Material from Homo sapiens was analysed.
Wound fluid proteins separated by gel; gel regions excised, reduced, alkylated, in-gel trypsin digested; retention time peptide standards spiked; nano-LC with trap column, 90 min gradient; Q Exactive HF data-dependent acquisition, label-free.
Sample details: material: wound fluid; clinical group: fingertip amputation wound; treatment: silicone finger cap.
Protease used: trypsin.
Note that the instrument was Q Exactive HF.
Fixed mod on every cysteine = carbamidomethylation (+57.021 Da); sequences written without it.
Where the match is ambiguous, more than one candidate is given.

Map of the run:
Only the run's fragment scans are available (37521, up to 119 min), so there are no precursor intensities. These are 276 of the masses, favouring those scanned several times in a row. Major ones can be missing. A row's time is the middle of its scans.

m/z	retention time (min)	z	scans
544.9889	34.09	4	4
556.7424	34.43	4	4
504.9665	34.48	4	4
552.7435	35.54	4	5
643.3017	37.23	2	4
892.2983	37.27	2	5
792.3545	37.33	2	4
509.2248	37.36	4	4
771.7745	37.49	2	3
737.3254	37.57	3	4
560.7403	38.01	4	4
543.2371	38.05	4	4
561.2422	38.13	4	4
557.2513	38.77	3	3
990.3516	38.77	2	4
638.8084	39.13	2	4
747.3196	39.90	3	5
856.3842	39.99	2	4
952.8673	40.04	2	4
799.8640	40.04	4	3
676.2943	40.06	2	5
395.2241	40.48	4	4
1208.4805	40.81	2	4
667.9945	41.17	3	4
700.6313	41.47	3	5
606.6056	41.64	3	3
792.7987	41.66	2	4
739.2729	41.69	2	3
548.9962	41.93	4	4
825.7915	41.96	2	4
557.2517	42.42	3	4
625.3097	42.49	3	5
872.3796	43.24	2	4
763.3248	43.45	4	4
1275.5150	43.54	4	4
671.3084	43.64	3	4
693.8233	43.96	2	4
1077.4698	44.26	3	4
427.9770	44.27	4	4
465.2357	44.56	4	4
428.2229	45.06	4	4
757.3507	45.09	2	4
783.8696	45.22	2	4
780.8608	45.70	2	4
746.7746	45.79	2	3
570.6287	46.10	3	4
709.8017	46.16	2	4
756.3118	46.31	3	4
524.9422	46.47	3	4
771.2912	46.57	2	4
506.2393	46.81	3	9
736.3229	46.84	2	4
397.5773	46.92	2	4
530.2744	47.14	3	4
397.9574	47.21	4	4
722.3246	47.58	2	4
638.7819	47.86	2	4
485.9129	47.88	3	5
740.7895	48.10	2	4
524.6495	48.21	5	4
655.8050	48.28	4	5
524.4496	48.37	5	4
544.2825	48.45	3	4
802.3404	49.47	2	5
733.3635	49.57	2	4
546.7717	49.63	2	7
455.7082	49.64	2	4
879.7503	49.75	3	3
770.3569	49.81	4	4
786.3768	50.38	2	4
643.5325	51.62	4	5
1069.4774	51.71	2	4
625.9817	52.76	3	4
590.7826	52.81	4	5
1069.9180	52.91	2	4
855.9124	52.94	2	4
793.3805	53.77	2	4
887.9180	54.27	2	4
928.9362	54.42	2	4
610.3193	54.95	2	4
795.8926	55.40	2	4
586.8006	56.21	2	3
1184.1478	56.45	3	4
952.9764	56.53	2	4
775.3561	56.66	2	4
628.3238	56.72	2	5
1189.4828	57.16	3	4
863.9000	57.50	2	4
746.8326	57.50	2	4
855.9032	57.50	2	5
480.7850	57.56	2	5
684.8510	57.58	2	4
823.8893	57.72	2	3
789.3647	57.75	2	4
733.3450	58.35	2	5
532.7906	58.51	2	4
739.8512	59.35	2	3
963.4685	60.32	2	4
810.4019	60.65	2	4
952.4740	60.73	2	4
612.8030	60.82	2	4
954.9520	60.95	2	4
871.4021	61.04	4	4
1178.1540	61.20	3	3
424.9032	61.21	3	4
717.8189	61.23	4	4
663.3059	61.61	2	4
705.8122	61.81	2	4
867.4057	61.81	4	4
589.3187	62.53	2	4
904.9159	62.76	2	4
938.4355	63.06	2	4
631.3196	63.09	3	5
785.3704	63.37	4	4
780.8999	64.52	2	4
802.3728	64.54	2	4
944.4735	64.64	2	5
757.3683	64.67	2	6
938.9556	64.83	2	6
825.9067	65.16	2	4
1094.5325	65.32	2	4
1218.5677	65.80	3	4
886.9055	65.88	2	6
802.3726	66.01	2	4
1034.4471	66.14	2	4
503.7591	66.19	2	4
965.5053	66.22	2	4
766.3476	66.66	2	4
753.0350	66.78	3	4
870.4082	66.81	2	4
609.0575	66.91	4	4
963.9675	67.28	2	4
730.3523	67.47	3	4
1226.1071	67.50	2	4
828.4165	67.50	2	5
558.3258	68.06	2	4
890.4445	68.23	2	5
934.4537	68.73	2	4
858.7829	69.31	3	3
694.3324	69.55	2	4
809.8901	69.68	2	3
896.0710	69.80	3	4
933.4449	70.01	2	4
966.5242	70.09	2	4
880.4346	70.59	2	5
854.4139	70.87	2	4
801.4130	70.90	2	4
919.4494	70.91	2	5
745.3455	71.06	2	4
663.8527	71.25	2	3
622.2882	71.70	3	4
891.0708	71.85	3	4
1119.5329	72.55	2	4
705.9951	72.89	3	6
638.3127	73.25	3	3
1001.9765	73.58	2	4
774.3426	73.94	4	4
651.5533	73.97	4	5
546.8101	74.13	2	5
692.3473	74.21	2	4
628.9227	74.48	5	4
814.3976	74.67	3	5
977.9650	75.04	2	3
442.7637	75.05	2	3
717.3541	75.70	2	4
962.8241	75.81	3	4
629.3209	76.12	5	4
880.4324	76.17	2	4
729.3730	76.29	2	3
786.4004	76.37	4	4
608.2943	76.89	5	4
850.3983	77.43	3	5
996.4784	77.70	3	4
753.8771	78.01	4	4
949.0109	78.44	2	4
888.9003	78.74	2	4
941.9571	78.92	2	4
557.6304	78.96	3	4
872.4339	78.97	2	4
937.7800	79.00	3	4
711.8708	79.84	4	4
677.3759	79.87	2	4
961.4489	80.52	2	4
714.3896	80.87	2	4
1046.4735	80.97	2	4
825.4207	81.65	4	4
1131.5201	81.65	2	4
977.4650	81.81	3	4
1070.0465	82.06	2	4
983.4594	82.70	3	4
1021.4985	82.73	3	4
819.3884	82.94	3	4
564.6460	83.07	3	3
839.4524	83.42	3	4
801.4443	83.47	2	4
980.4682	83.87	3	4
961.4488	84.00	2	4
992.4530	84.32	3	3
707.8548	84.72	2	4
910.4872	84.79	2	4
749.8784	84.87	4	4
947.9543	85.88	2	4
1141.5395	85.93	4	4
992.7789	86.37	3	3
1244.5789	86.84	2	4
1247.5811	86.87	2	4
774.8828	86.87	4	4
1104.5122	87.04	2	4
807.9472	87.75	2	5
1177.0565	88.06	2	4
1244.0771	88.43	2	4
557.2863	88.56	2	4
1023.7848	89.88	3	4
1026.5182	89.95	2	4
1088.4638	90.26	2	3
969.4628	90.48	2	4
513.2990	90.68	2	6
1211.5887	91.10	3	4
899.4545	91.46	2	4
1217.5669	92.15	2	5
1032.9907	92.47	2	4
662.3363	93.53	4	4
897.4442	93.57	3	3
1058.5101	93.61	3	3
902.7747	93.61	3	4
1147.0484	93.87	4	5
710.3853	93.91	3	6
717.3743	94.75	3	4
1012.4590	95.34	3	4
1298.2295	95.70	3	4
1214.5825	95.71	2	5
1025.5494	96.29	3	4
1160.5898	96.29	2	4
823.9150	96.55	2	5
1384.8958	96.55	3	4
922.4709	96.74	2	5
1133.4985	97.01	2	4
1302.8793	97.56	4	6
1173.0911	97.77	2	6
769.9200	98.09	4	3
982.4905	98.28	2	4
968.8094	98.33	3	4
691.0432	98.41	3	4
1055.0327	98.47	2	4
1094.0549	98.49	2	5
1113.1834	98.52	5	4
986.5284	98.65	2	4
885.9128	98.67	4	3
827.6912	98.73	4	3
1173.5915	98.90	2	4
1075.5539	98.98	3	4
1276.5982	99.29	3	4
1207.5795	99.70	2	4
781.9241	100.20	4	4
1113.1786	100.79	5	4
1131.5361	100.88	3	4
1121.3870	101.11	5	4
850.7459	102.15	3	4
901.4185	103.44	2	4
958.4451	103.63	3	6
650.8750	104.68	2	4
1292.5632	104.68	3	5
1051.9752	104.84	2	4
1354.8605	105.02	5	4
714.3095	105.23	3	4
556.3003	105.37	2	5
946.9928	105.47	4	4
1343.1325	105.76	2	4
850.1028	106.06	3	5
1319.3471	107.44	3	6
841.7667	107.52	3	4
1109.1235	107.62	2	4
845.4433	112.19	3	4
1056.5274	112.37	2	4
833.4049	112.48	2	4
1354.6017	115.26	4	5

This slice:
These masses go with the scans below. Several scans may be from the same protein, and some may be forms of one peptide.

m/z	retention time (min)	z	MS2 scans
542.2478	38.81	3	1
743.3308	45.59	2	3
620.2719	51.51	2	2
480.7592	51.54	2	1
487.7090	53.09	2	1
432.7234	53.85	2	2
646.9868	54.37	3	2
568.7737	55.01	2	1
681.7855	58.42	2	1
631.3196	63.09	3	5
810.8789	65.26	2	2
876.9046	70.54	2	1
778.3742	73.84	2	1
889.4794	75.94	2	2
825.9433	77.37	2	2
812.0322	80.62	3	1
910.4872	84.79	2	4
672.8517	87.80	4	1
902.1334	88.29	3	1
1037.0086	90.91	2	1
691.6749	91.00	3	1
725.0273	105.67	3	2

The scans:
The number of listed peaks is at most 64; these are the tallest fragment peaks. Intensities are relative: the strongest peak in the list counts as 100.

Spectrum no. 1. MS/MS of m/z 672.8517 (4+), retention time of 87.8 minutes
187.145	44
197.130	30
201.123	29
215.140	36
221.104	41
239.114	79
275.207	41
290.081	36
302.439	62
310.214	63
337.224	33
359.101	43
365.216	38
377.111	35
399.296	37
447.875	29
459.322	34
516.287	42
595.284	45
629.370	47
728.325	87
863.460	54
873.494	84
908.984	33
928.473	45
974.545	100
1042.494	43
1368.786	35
Top candidate: LTLVCESAPGPITM(+15.99)DLTGDLEALKK
Probability: 60%
Other possibilities: anything else - 40%
Fragment ions:
187.145: a2
197.130: b2-H2O
215.140: b2
275.207: y2
310.214: b3-H2O
359.101: int. CES-H2O
365.216: int. PGPI
377.111: int. CES
459.322: y4
873.494: y8
974.545: y9

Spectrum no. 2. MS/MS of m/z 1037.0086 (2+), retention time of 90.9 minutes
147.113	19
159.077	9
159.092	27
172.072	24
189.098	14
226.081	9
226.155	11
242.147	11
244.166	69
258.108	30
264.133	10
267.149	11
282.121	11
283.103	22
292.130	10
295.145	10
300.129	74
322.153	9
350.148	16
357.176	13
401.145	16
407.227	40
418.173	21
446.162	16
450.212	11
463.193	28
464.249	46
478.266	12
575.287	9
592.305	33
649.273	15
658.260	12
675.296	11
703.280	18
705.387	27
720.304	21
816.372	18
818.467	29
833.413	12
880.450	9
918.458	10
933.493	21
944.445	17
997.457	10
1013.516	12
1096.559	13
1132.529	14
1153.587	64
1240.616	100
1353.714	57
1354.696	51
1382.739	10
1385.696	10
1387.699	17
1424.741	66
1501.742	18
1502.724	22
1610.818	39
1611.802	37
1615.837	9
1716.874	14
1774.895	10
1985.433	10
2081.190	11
Top candidate: GNQYWALSGYDILQGYPK
Probability: 99%
Fragment ions:
147.113: y1
159.092: imm W
172.072: b2
226.155: y2-H2O
242.147: int. LQ
244.166: y2
264.133: int. QY-CO
282.121: b3-H2O
283.103: b3-NH3
292.130: int. QY
300.129: b3
322.153: int. YW-CO
350.148: int. YW
407.227: y3
446.162: b4-NH3
463.193: b4
464.249: y4
575.287: y5-NH3
592.305: y5
649.273: b5
703.280: b6-NH3
705.387: y6
720.304: b6
816.372: b7-NH3
818.467: y7
933.493: y8
1096.559: y9
1153.587: y10
1240.616: y11
1353.714: y12
1424.741: y13
1610.818: y14

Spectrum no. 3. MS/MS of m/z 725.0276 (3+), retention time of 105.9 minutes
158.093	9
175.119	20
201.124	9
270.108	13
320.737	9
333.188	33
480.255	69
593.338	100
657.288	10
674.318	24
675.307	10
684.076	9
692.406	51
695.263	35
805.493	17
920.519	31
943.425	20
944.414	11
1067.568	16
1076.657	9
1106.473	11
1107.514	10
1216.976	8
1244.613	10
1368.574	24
Top candidate: ILGDM(+15.99)QPGDYFDLVLFGTR
Probability: 99%
Fragment ions:
158.093: y1-NH3
175.119: y1
270.108: int. PGD
333.188: y3
480.255: y4
593.338: y5
657.288: b6-NH3
674.318: b6
692.406: y6
695.263: int. PGDYFD
805.493: y7
920.519: y8
943.425: b9
1106.473: b10
1368.574: b12

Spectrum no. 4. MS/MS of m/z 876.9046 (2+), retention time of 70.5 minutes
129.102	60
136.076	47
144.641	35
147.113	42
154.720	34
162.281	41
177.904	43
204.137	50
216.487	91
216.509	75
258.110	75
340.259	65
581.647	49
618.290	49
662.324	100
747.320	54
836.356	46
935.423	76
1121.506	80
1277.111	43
Top candidate: QEINFWVECQSQGK
Probability: 90%
Fragment ions:
129.102: y1-H2O
147.113: y1
204.137: y2
258.110: b2
836.356: y7
935.423: y8
1121.506: y9

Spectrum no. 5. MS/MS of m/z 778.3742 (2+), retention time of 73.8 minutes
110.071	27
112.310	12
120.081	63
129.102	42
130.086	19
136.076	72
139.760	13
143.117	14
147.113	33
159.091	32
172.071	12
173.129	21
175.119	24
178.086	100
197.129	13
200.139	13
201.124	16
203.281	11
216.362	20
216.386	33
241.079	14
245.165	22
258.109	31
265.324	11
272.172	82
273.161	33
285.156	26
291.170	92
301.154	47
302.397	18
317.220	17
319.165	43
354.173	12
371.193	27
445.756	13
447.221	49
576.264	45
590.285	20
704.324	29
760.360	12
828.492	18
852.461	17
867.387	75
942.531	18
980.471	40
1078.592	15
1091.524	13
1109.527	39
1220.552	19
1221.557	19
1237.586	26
Top candidate: (+42.01)-YLQEIYNSNNQK
Probability: 85%
Other possibilities: anything else - 15%
Fragment ions:
129.102: y1-H2O
130.086: y1-NH3
136.076: imm Y
147.113: y1
178.086: a1
258.109: int. QE
291.170: a2
301.154: b2-H2O
319.165: b2
371.193: int. LQE
447.221: b3
576.264: b4
590.285: y5
704.324: y6
867.387: y7
980.471: y8
1091.524: y9-H2O
1109.527: y9
1220.552: y10-NH3
1221.557: y10-NH3 iso1
1237.586: y10

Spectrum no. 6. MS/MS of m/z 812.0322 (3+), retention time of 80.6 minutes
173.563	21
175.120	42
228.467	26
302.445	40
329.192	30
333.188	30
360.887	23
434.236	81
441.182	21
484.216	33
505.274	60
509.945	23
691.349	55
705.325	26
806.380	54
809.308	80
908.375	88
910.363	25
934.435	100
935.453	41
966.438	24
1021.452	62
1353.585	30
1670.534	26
Top candidate: HYYESEVLAM(+15.99)NFQDWATASR
Probability: 99%
Fragment ions:
175.120: y1
333.188: y3
434.236: y4
505.274: y5
691.349: y6
806.380: y7
809.308: b6
908.375: b7
934.435: y8
1021.452: b8
1353.585: b11

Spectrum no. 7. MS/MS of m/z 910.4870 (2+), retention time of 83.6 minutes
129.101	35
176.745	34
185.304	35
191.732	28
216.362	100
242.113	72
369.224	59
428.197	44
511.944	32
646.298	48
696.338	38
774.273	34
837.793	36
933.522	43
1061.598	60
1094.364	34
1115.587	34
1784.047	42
Top candidate: (+42.01)-AQWFAIQHISLNPPR
Probability: 40%
Other possibilities: anything else - 60%
Fragment ions:
242.113: b2
369.224: y3
428.197: b3
646.298: b5
933.522: y8
1061.598: y9

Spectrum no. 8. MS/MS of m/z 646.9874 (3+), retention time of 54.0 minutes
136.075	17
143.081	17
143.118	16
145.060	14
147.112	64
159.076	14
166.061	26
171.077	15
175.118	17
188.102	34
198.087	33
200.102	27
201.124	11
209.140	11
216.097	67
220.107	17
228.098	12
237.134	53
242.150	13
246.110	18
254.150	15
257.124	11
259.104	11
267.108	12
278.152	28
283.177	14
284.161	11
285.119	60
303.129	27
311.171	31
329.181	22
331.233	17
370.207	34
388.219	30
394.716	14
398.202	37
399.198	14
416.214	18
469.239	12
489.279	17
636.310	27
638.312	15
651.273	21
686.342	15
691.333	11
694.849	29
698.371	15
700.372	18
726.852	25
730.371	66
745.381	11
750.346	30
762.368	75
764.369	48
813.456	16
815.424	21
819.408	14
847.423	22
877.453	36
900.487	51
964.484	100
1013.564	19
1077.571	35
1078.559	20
Top candidate: SGTGIAAM(+15.99)SVM(+15.99)RPEQIMK
Probability: 98%
Fragment ions:
145.060: b2
147.112: y1
198.087: int. GTG-H2O
216.097: int. GTG
228.098: b3-H2O
242.150: int. GIA
246.110: b3
278.152: y2
285.119: b4-H2O
303.129: b4
329.181: int. GTGI
388.219: a5
398.202: b5-H2O
416.214: b5
469.239: b6-H2O
691.333: y11²⁺
694.849: y12-CH4SO²⁺
726.852: y12²⁺
730.371: y13-CH4SO²⁺
762.368: y13²⁺
815.424: y15-CH4SO²⁺
847.423: y15²⁺

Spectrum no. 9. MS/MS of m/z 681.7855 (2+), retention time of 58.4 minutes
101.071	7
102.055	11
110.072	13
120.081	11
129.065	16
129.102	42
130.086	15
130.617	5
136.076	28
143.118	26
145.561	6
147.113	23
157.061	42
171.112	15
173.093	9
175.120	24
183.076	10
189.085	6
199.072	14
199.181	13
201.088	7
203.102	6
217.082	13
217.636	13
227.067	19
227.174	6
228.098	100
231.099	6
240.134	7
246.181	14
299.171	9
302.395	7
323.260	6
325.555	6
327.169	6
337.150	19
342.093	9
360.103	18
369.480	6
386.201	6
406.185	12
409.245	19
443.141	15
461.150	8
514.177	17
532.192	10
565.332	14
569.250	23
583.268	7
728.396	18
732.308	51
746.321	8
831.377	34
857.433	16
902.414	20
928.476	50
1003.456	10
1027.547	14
Top candidate: (+27.99)-SEDTAVYYCAR
Probability: 80%
Other possibilities: anything else - 20%
Fragment ions:
102.055: imm E
136.076: imm Y
175.120: y1
217.082: a2
227.067: b2-H2O
342.093: b3-H2O
360.103: b3
406.185: y3
443.141: b4-H2O
461.150: b4
514.177: b5-H2O
532.192: b5
569.250: y4
732.308: y5
831.377: y6
902.414: y7
1003.456: y8

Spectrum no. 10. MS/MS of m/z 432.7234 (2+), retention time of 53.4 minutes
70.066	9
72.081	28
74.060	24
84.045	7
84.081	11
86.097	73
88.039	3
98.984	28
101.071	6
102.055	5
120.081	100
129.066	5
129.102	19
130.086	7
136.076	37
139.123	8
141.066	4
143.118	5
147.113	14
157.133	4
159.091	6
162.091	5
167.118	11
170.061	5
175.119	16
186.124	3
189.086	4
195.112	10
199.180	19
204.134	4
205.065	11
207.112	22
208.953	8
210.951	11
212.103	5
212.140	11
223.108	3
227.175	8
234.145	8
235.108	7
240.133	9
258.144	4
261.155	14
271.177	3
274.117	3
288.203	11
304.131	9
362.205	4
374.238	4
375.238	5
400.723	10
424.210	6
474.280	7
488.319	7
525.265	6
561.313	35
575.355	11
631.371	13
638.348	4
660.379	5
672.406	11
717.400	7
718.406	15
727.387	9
Top candidate: M(+15.99)GVSWIR
Probability: 99%
Fragment ions:
72.081: imm V
86.097: imm L/I
141.066: b2-CH4SO
159.091: imm W
175.119: y1
205.065: b2
240.133: b3-CH4SO
271.177: y2-NH3
288.203: y2
304.131: b3
400.723: parent-CH4SO²⁺
424.210: parent-NH3²⁺
474.280: y3
561.313: y4
660.379: y5
717.400: y6

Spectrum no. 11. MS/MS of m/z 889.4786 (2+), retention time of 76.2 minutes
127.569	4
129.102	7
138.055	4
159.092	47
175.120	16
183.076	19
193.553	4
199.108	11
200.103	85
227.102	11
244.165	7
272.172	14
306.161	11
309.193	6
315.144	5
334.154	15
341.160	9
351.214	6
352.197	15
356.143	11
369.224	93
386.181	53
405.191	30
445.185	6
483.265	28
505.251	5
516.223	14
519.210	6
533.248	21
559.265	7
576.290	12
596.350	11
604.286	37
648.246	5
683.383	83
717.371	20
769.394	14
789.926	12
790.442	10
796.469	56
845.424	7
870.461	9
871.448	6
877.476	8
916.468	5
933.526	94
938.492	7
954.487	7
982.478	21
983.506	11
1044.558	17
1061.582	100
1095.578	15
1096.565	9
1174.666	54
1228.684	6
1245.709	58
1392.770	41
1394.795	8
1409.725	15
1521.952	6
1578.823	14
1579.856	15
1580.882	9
Top candidate: AQWFAIQHISLNPPR
Probability: 99%
Fragment ions:
159.092: imm W
175.120: y1
183.076: b2-NH3
200.103: b2
272.172: y2
306.161: int. WF-CO
315.144: int. QW
334.154: int. WF
351.214: y3-H2O
352.197: y3-NH3
369.224: y3
386.181: b3
405.191: int. WFA
483.265: y4
505.251: a4
516.223: b4-NH3
533.248: b4
576.290: a5
596.350: y5
604.286: b5
683.383: y6
717.371: b6
789.926: y13²⁺
796.469: y7
845.424: b7
933.526: y8
954.487: a8
982.478: b8
1044.558: y9-NH3
1061.582: y9
1095.578: b9
1174.666: y10
1228.684: y11-NH3
1245.709: y11
1392.770: y12
1409.725: b12

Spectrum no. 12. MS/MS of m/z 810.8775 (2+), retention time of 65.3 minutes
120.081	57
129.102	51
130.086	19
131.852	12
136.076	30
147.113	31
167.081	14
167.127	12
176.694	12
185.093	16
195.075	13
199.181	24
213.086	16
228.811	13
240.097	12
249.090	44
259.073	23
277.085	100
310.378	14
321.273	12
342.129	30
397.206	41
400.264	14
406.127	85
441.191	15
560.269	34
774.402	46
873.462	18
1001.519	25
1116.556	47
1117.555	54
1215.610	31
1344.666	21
Top candidate: M(+15.99)EEVDQVTLYSYK
Probability: 99%
Fragment ions:
129.102: y1-H2O
130.086: y1-NH3
136.076: imm Y
147.113: y1
213.086: b2-CH4SO
249.090: a2
259.073: b2-H2O
277.085: b2
342.129: b3-CH4SO
397.206: y3
406.127: b3
560.269: y4
774.402: y6
873.462: y7
1001.519: y8
1116.556: y9
1117.555: y9 iso1
1215.610: y10
1344.666: y11

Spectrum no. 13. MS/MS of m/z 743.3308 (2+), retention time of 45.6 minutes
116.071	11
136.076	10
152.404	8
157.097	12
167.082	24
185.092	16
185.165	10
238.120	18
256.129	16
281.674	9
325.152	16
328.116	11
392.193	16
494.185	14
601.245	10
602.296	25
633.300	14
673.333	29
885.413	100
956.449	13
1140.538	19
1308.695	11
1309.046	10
Top candidate: EESPSAPDAPTCPK
Probability: 90%
Fragment ions:
157.097: int. SP-CO
167.082: int. SP-H2O
185.092: int. SP
238.120: int. PSA-H2O
256.129: int. PSA
328.116: b3-H2O
601.245: b6
602.296: y5
673.333: y6
885.413: y8
956.449: y9
1140.538: y11

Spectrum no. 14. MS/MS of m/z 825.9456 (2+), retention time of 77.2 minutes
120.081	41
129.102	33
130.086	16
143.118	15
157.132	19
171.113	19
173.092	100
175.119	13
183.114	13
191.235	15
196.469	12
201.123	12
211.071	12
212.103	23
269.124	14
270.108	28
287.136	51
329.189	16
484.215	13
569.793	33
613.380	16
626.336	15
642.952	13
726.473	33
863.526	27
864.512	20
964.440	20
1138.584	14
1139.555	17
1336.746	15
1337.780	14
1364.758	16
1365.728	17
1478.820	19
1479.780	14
Top candidate: FRVPLLHCDLINPG
Probability: 99%
Fragment ions:
120.081: imm F
173.092: y2
212.103: int. NP
269.124: y3-H2O
270.108: y3-NH3
287.136: y3
569.793: b9²⁺
613.380: b5
626.336: b10²⁺
726.473: b6
863.526: b7
1138.584: b9
1364.758: b11
1478.820: b12

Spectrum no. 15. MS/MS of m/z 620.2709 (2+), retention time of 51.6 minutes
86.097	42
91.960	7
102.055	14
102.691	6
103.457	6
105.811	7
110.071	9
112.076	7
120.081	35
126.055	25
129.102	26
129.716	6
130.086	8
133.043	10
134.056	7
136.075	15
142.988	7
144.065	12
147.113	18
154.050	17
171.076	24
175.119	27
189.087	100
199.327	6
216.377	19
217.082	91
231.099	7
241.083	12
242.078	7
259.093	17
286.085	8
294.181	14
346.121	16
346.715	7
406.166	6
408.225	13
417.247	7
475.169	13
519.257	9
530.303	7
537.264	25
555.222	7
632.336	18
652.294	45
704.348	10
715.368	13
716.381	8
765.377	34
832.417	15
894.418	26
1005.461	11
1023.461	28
Top candidate: SEEEIDENFK
Probability: 99%
Fragment ions:
86.097: imm L/I
102.055: imm E
120.081: imm F
129.102: y1-H2O
130.086: y1-NH3
147.113: y1
189.087: a2
217.082: b2
231.099: int. EE-CO
241.083: int. EE-H2O
259.093: int. EE
294.181: y2
346.121: b3
408.225: y3
475.169: b4
519.257: y4-H2O
537.264: y4
652.294: y5
765.377: y6
894.418: y7
1005.461: y8-H2O
1023.461: y8

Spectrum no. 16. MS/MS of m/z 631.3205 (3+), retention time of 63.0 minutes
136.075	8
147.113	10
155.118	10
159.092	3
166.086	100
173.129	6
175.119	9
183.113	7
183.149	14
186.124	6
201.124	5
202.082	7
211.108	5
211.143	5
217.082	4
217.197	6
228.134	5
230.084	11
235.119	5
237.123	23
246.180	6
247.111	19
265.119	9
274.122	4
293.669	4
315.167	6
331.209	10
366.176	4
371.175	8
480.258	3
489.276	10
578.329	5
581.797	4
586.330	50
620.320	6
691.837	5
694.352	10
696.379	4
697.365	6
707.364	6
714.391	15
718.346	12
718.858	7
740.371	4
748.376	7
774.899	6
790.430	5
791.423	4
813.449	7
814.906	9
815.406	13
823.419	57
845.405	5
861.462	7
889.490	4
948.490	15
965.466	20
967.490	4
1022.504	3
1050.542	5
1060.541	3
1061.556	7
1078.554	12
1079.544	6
Top candidate: unidentified

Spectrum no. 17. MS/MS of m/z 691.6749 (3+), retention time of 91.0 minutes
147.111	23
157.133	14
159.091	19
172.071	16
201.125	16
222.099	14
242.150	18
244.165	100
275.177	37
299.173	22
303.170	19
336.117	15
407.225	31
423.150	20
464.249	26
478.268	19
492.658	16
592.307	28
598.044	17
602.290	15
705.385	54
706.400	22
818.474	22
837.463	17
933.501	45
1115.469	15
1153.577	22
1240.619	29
Same neutral mass as scan 2, in a different charge state and at about the same time. Recurring here: scan 2's y3, y4, y5, y6, y7, y8, y10 and y11.
Top candidate: GNQYWALSGYDILQGYPK
Probability: 99%
Fragment ions:
147.111: y1
159.091: imm W
172.071: b2
201.125: int. LS
242.150: int. LQ
244.165: y2
299.173: int. LQG
336.117: int. GYD
407.225: y3
423.150: int. SGYD
464.249: y4
592.307: y5
705.385: y6
818.474: y7
933.501: y8
1153.577: y10
1240.619: y11

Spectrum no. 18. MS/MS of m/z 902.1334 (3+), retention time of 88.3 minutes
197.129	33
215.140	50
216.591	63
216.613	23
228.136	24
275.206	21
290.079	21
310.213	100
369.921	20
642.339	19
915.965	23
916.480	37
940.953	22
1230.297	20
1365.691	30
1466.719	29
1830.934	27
Top candidate: none found

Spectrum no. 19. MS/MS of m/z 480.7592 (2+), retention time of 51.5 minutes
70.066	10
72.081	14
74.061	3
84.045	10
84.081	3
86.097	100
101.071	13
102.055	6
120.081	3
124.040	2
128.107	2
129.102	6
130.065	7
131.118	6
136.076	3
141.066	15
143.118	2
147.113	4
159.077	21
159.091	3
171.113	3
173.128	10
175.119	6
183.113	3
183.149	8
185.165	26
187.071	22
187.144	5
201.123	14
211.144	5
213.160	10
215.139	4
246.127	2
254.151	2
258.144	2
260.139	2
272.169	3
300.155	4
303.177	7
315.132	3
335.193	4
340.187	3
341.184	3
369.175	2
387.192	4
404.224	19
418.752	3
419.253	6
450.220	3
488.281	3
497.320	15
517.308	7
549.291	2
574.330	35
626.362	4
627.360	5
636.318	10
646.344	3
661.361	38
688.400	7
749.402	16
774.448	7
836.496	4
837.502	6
Top candidate: ADLSGITGAR
Probability: 99%
Fragment ions:
74.061: imm T
86.097: imm L/I
143.118: int. GI-CO
159.077: a2
171.113: int. GI
173.128: int. LS-CO
175.119: y1
183.113: int. LS-H2O
187.071: b2
187.144: int. IT-CO
201.123: int. LS
215.139: int. IT
258.144: int. LSG
300.155: b3
303.177: y3
369.175: b4-H2O
387.192: b4
404.224: y4
517.308: y5
574.330: y6
661.361: y7
774.448: y8
Likely also present: GEQWTPIEPKPR (3+), giving b3 315.132, y4 497.320, y5 626.362, y7 836.496

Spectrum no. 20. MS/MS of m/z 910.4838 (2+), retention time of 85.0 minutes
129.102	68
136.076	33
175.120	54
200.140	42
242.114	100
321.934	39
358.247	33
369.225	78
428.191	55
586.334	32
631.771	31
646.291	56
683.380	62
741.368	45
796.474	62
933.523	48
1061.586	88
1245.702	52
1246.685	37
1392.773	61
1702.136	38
Against scan 11, the neutral mass is about 42.01 Da heavier. Recurring here: scan 11's y1, y3, y6, y7, y8, y9, y11 and y12. Moved by the same mass: scan 11's b2 to 242.114, b3 to 428.191, b5 to 646.291.
Top candidate: (+42.01)-AQWFAIQHISLNPPR
Probability: 90%
Fragment ions:
175.120: y1
242.114: b2
369.225: y3
428.191: b3
646.291: b5
683.380: y6
741.368: b6-H2O
796.474: y7
933.523: y8
1061.586: y9
1245.702: y11
1392.773: y12

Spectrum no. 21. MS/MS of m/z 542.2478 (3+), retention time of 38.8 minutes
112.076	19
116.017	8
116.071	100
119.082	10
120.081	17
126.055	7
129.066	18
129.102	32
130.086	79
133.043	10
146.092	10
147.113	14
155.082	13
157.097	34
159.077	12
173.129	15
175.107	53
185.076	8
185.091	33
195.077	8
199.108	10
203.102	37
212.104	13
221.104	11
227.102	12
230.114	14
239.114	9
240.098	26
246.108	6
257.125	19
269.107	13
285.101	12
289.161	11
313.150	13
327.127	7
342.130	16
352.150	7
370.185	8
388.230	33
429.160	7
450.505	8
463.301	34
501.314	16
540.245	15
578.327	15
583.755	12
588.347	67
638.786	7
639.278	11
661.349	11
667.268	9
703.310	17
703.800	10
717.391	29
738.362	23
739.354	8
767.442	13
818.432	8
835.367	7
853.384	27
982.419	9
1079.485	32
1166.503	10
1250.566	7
Top candidate: QSKDSAWDPSQTM(+15.99)K
Probability: 60%
Other possibilities: anything else - 40%
Fragment ions:
129.102: y1-H2O
130.086: y1-NH3
147.113: y1
221.104: b4-H2O²⁺
230.114: b4²⁺
540.245: y9²⁺
583.755: y10²⁺
1079.485: y9
1166.503: y10

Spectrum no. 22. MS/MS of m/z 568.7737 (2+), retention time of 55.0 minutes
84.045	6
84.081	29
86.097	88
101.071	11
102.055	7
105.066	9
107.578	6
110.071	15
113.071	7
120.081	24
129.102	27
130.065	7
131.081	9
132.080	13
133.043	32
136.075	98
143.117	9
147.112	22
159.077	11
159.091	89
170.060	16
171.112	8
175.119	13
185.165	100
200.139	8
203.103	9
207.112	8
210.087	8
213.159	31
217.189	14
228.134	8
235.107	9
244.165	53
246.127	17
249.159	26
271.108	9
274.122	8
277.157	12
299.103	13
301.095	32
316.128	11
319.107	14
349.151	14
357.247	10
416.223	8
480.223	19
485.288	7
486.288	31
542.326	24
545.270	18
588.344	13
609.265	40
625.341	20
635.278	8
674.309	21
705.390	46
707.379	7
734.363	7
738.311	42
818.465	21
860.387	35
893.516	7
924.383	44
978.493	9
Top candidate: LVWEEAM(+15.99)SR
Probability: 99%
Fragment ions:
84.045: imm E-H2O
86.097: imm L/I
102.055: imm E
159.091: imm W
175.119: y1
185.165: a2
213.159: b2
416.223: y4-CH4SO
480.223: y4
545.270: y5-CH4SO
609.265: y5
674.309: y6-CH4SO
738.311: y6
860.387: y7-CH4SO
924.383: y7

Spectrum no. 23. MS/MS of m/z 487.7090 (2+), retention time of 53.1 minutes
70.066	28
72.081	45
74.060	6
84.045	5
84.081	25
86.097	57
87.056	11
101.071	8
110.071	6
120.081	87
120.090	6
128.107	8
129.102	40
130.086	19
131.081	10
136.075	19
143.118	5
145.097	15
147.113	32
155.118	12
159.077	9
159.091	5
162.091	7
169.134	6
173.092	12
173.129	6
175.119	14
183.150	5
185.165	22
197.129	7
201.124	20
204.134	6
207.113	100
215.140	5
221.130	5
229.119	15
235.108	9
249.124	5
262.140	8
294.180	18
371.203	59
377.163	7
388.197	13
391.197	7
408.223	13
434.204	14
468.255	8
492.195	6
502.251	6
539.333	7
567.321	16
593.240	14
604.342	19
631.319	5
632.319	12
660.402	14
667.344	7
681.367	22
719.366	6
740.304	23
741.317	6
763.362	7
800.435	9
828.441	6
Top candidate: SFFTDDDK
Probability: 99%
Fragment ions:
74.060: imm T
84.081: imm K-NH3
120.081: imm F
129.102: y1-H2O
130.086: y1-NH3
147.113: y1
207.113: a2
235.108: b2
262.140: y2
377.163: y3
492.195: y4
593.240: y5
740.304: y6

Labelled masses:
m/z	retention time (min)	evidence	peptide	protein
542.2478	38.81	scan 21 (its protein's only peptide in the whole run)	QSKDSAWDPSQTM(+15.99)K (uncertain)	SSMEM1, if the peptide is right (rests on one peptide)
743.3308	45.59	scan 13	EESPSAPDAPTCPK	PCOLCE
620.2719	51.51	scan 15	SEEEIDENFK	CAPN1
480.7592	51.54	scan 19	ADLSGITGAR	SERPINA3
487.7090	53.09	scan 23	SFFTDDDK	ARHGDIB
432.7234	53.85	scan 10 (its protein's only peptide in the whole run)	M(+15.99)GVSWIR	IGHV2-26 (rests on one peptide)
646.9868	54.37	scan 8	SGTGIAAM(+15.99)SVM(+15.99)RPEQIMK	ATP6V0C
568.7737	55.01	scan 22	LVWEEAM(+15.99)SR	ECM1
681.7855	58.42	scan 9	(+27.99)-SEDTAVYYCAR (uncertain)	IGHV1-69D (or a close relative), if the peptide is right
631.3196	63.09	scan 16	not assigned	-
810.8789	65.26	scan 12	M(+15.99)EEVDQVTLYSYK	ITIH2
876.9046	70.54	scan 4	QEINFWVECQSQGK	SERPINB12
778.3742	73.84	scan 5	(+42.01)-YLQEIYNSNNQK	FGG
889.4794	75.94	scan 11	AQWFAIQHISLNPPR	RNASE3
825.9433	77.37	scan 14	FRVPLLHCDLINPG	RNASE3
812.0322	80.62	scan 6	HYYESEVLAM(+15.99)NFQDWATASR	SERPINA6
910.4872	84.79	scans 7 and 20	(+42.01)-AQWFAIQHISLNPPR	RNASE3
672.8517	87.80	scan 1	LTLVCESAPGPITM(+15.99)DLTGDLEALKK (uncertain)	ARHGDIB, if the peptide is right
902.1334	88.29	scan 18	not assigned	-
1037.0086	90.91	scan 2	GNQYWALSGYDILQGYPK	MMP8
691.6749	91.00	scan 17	GNQYWALSGYDILQGYPK	MMP8
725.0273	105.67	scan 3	ILGDM(+15.99)QPGDYFDLVLFGTR	ITIH1

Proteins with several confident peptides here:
- Scans 11, 14 and 20: 2 peptides of Eosinophil cationic protein (RNASE3, P12724). These scans cover residues 35-49 and 103-116 of its 160 residues. Scan 7 may belong here too.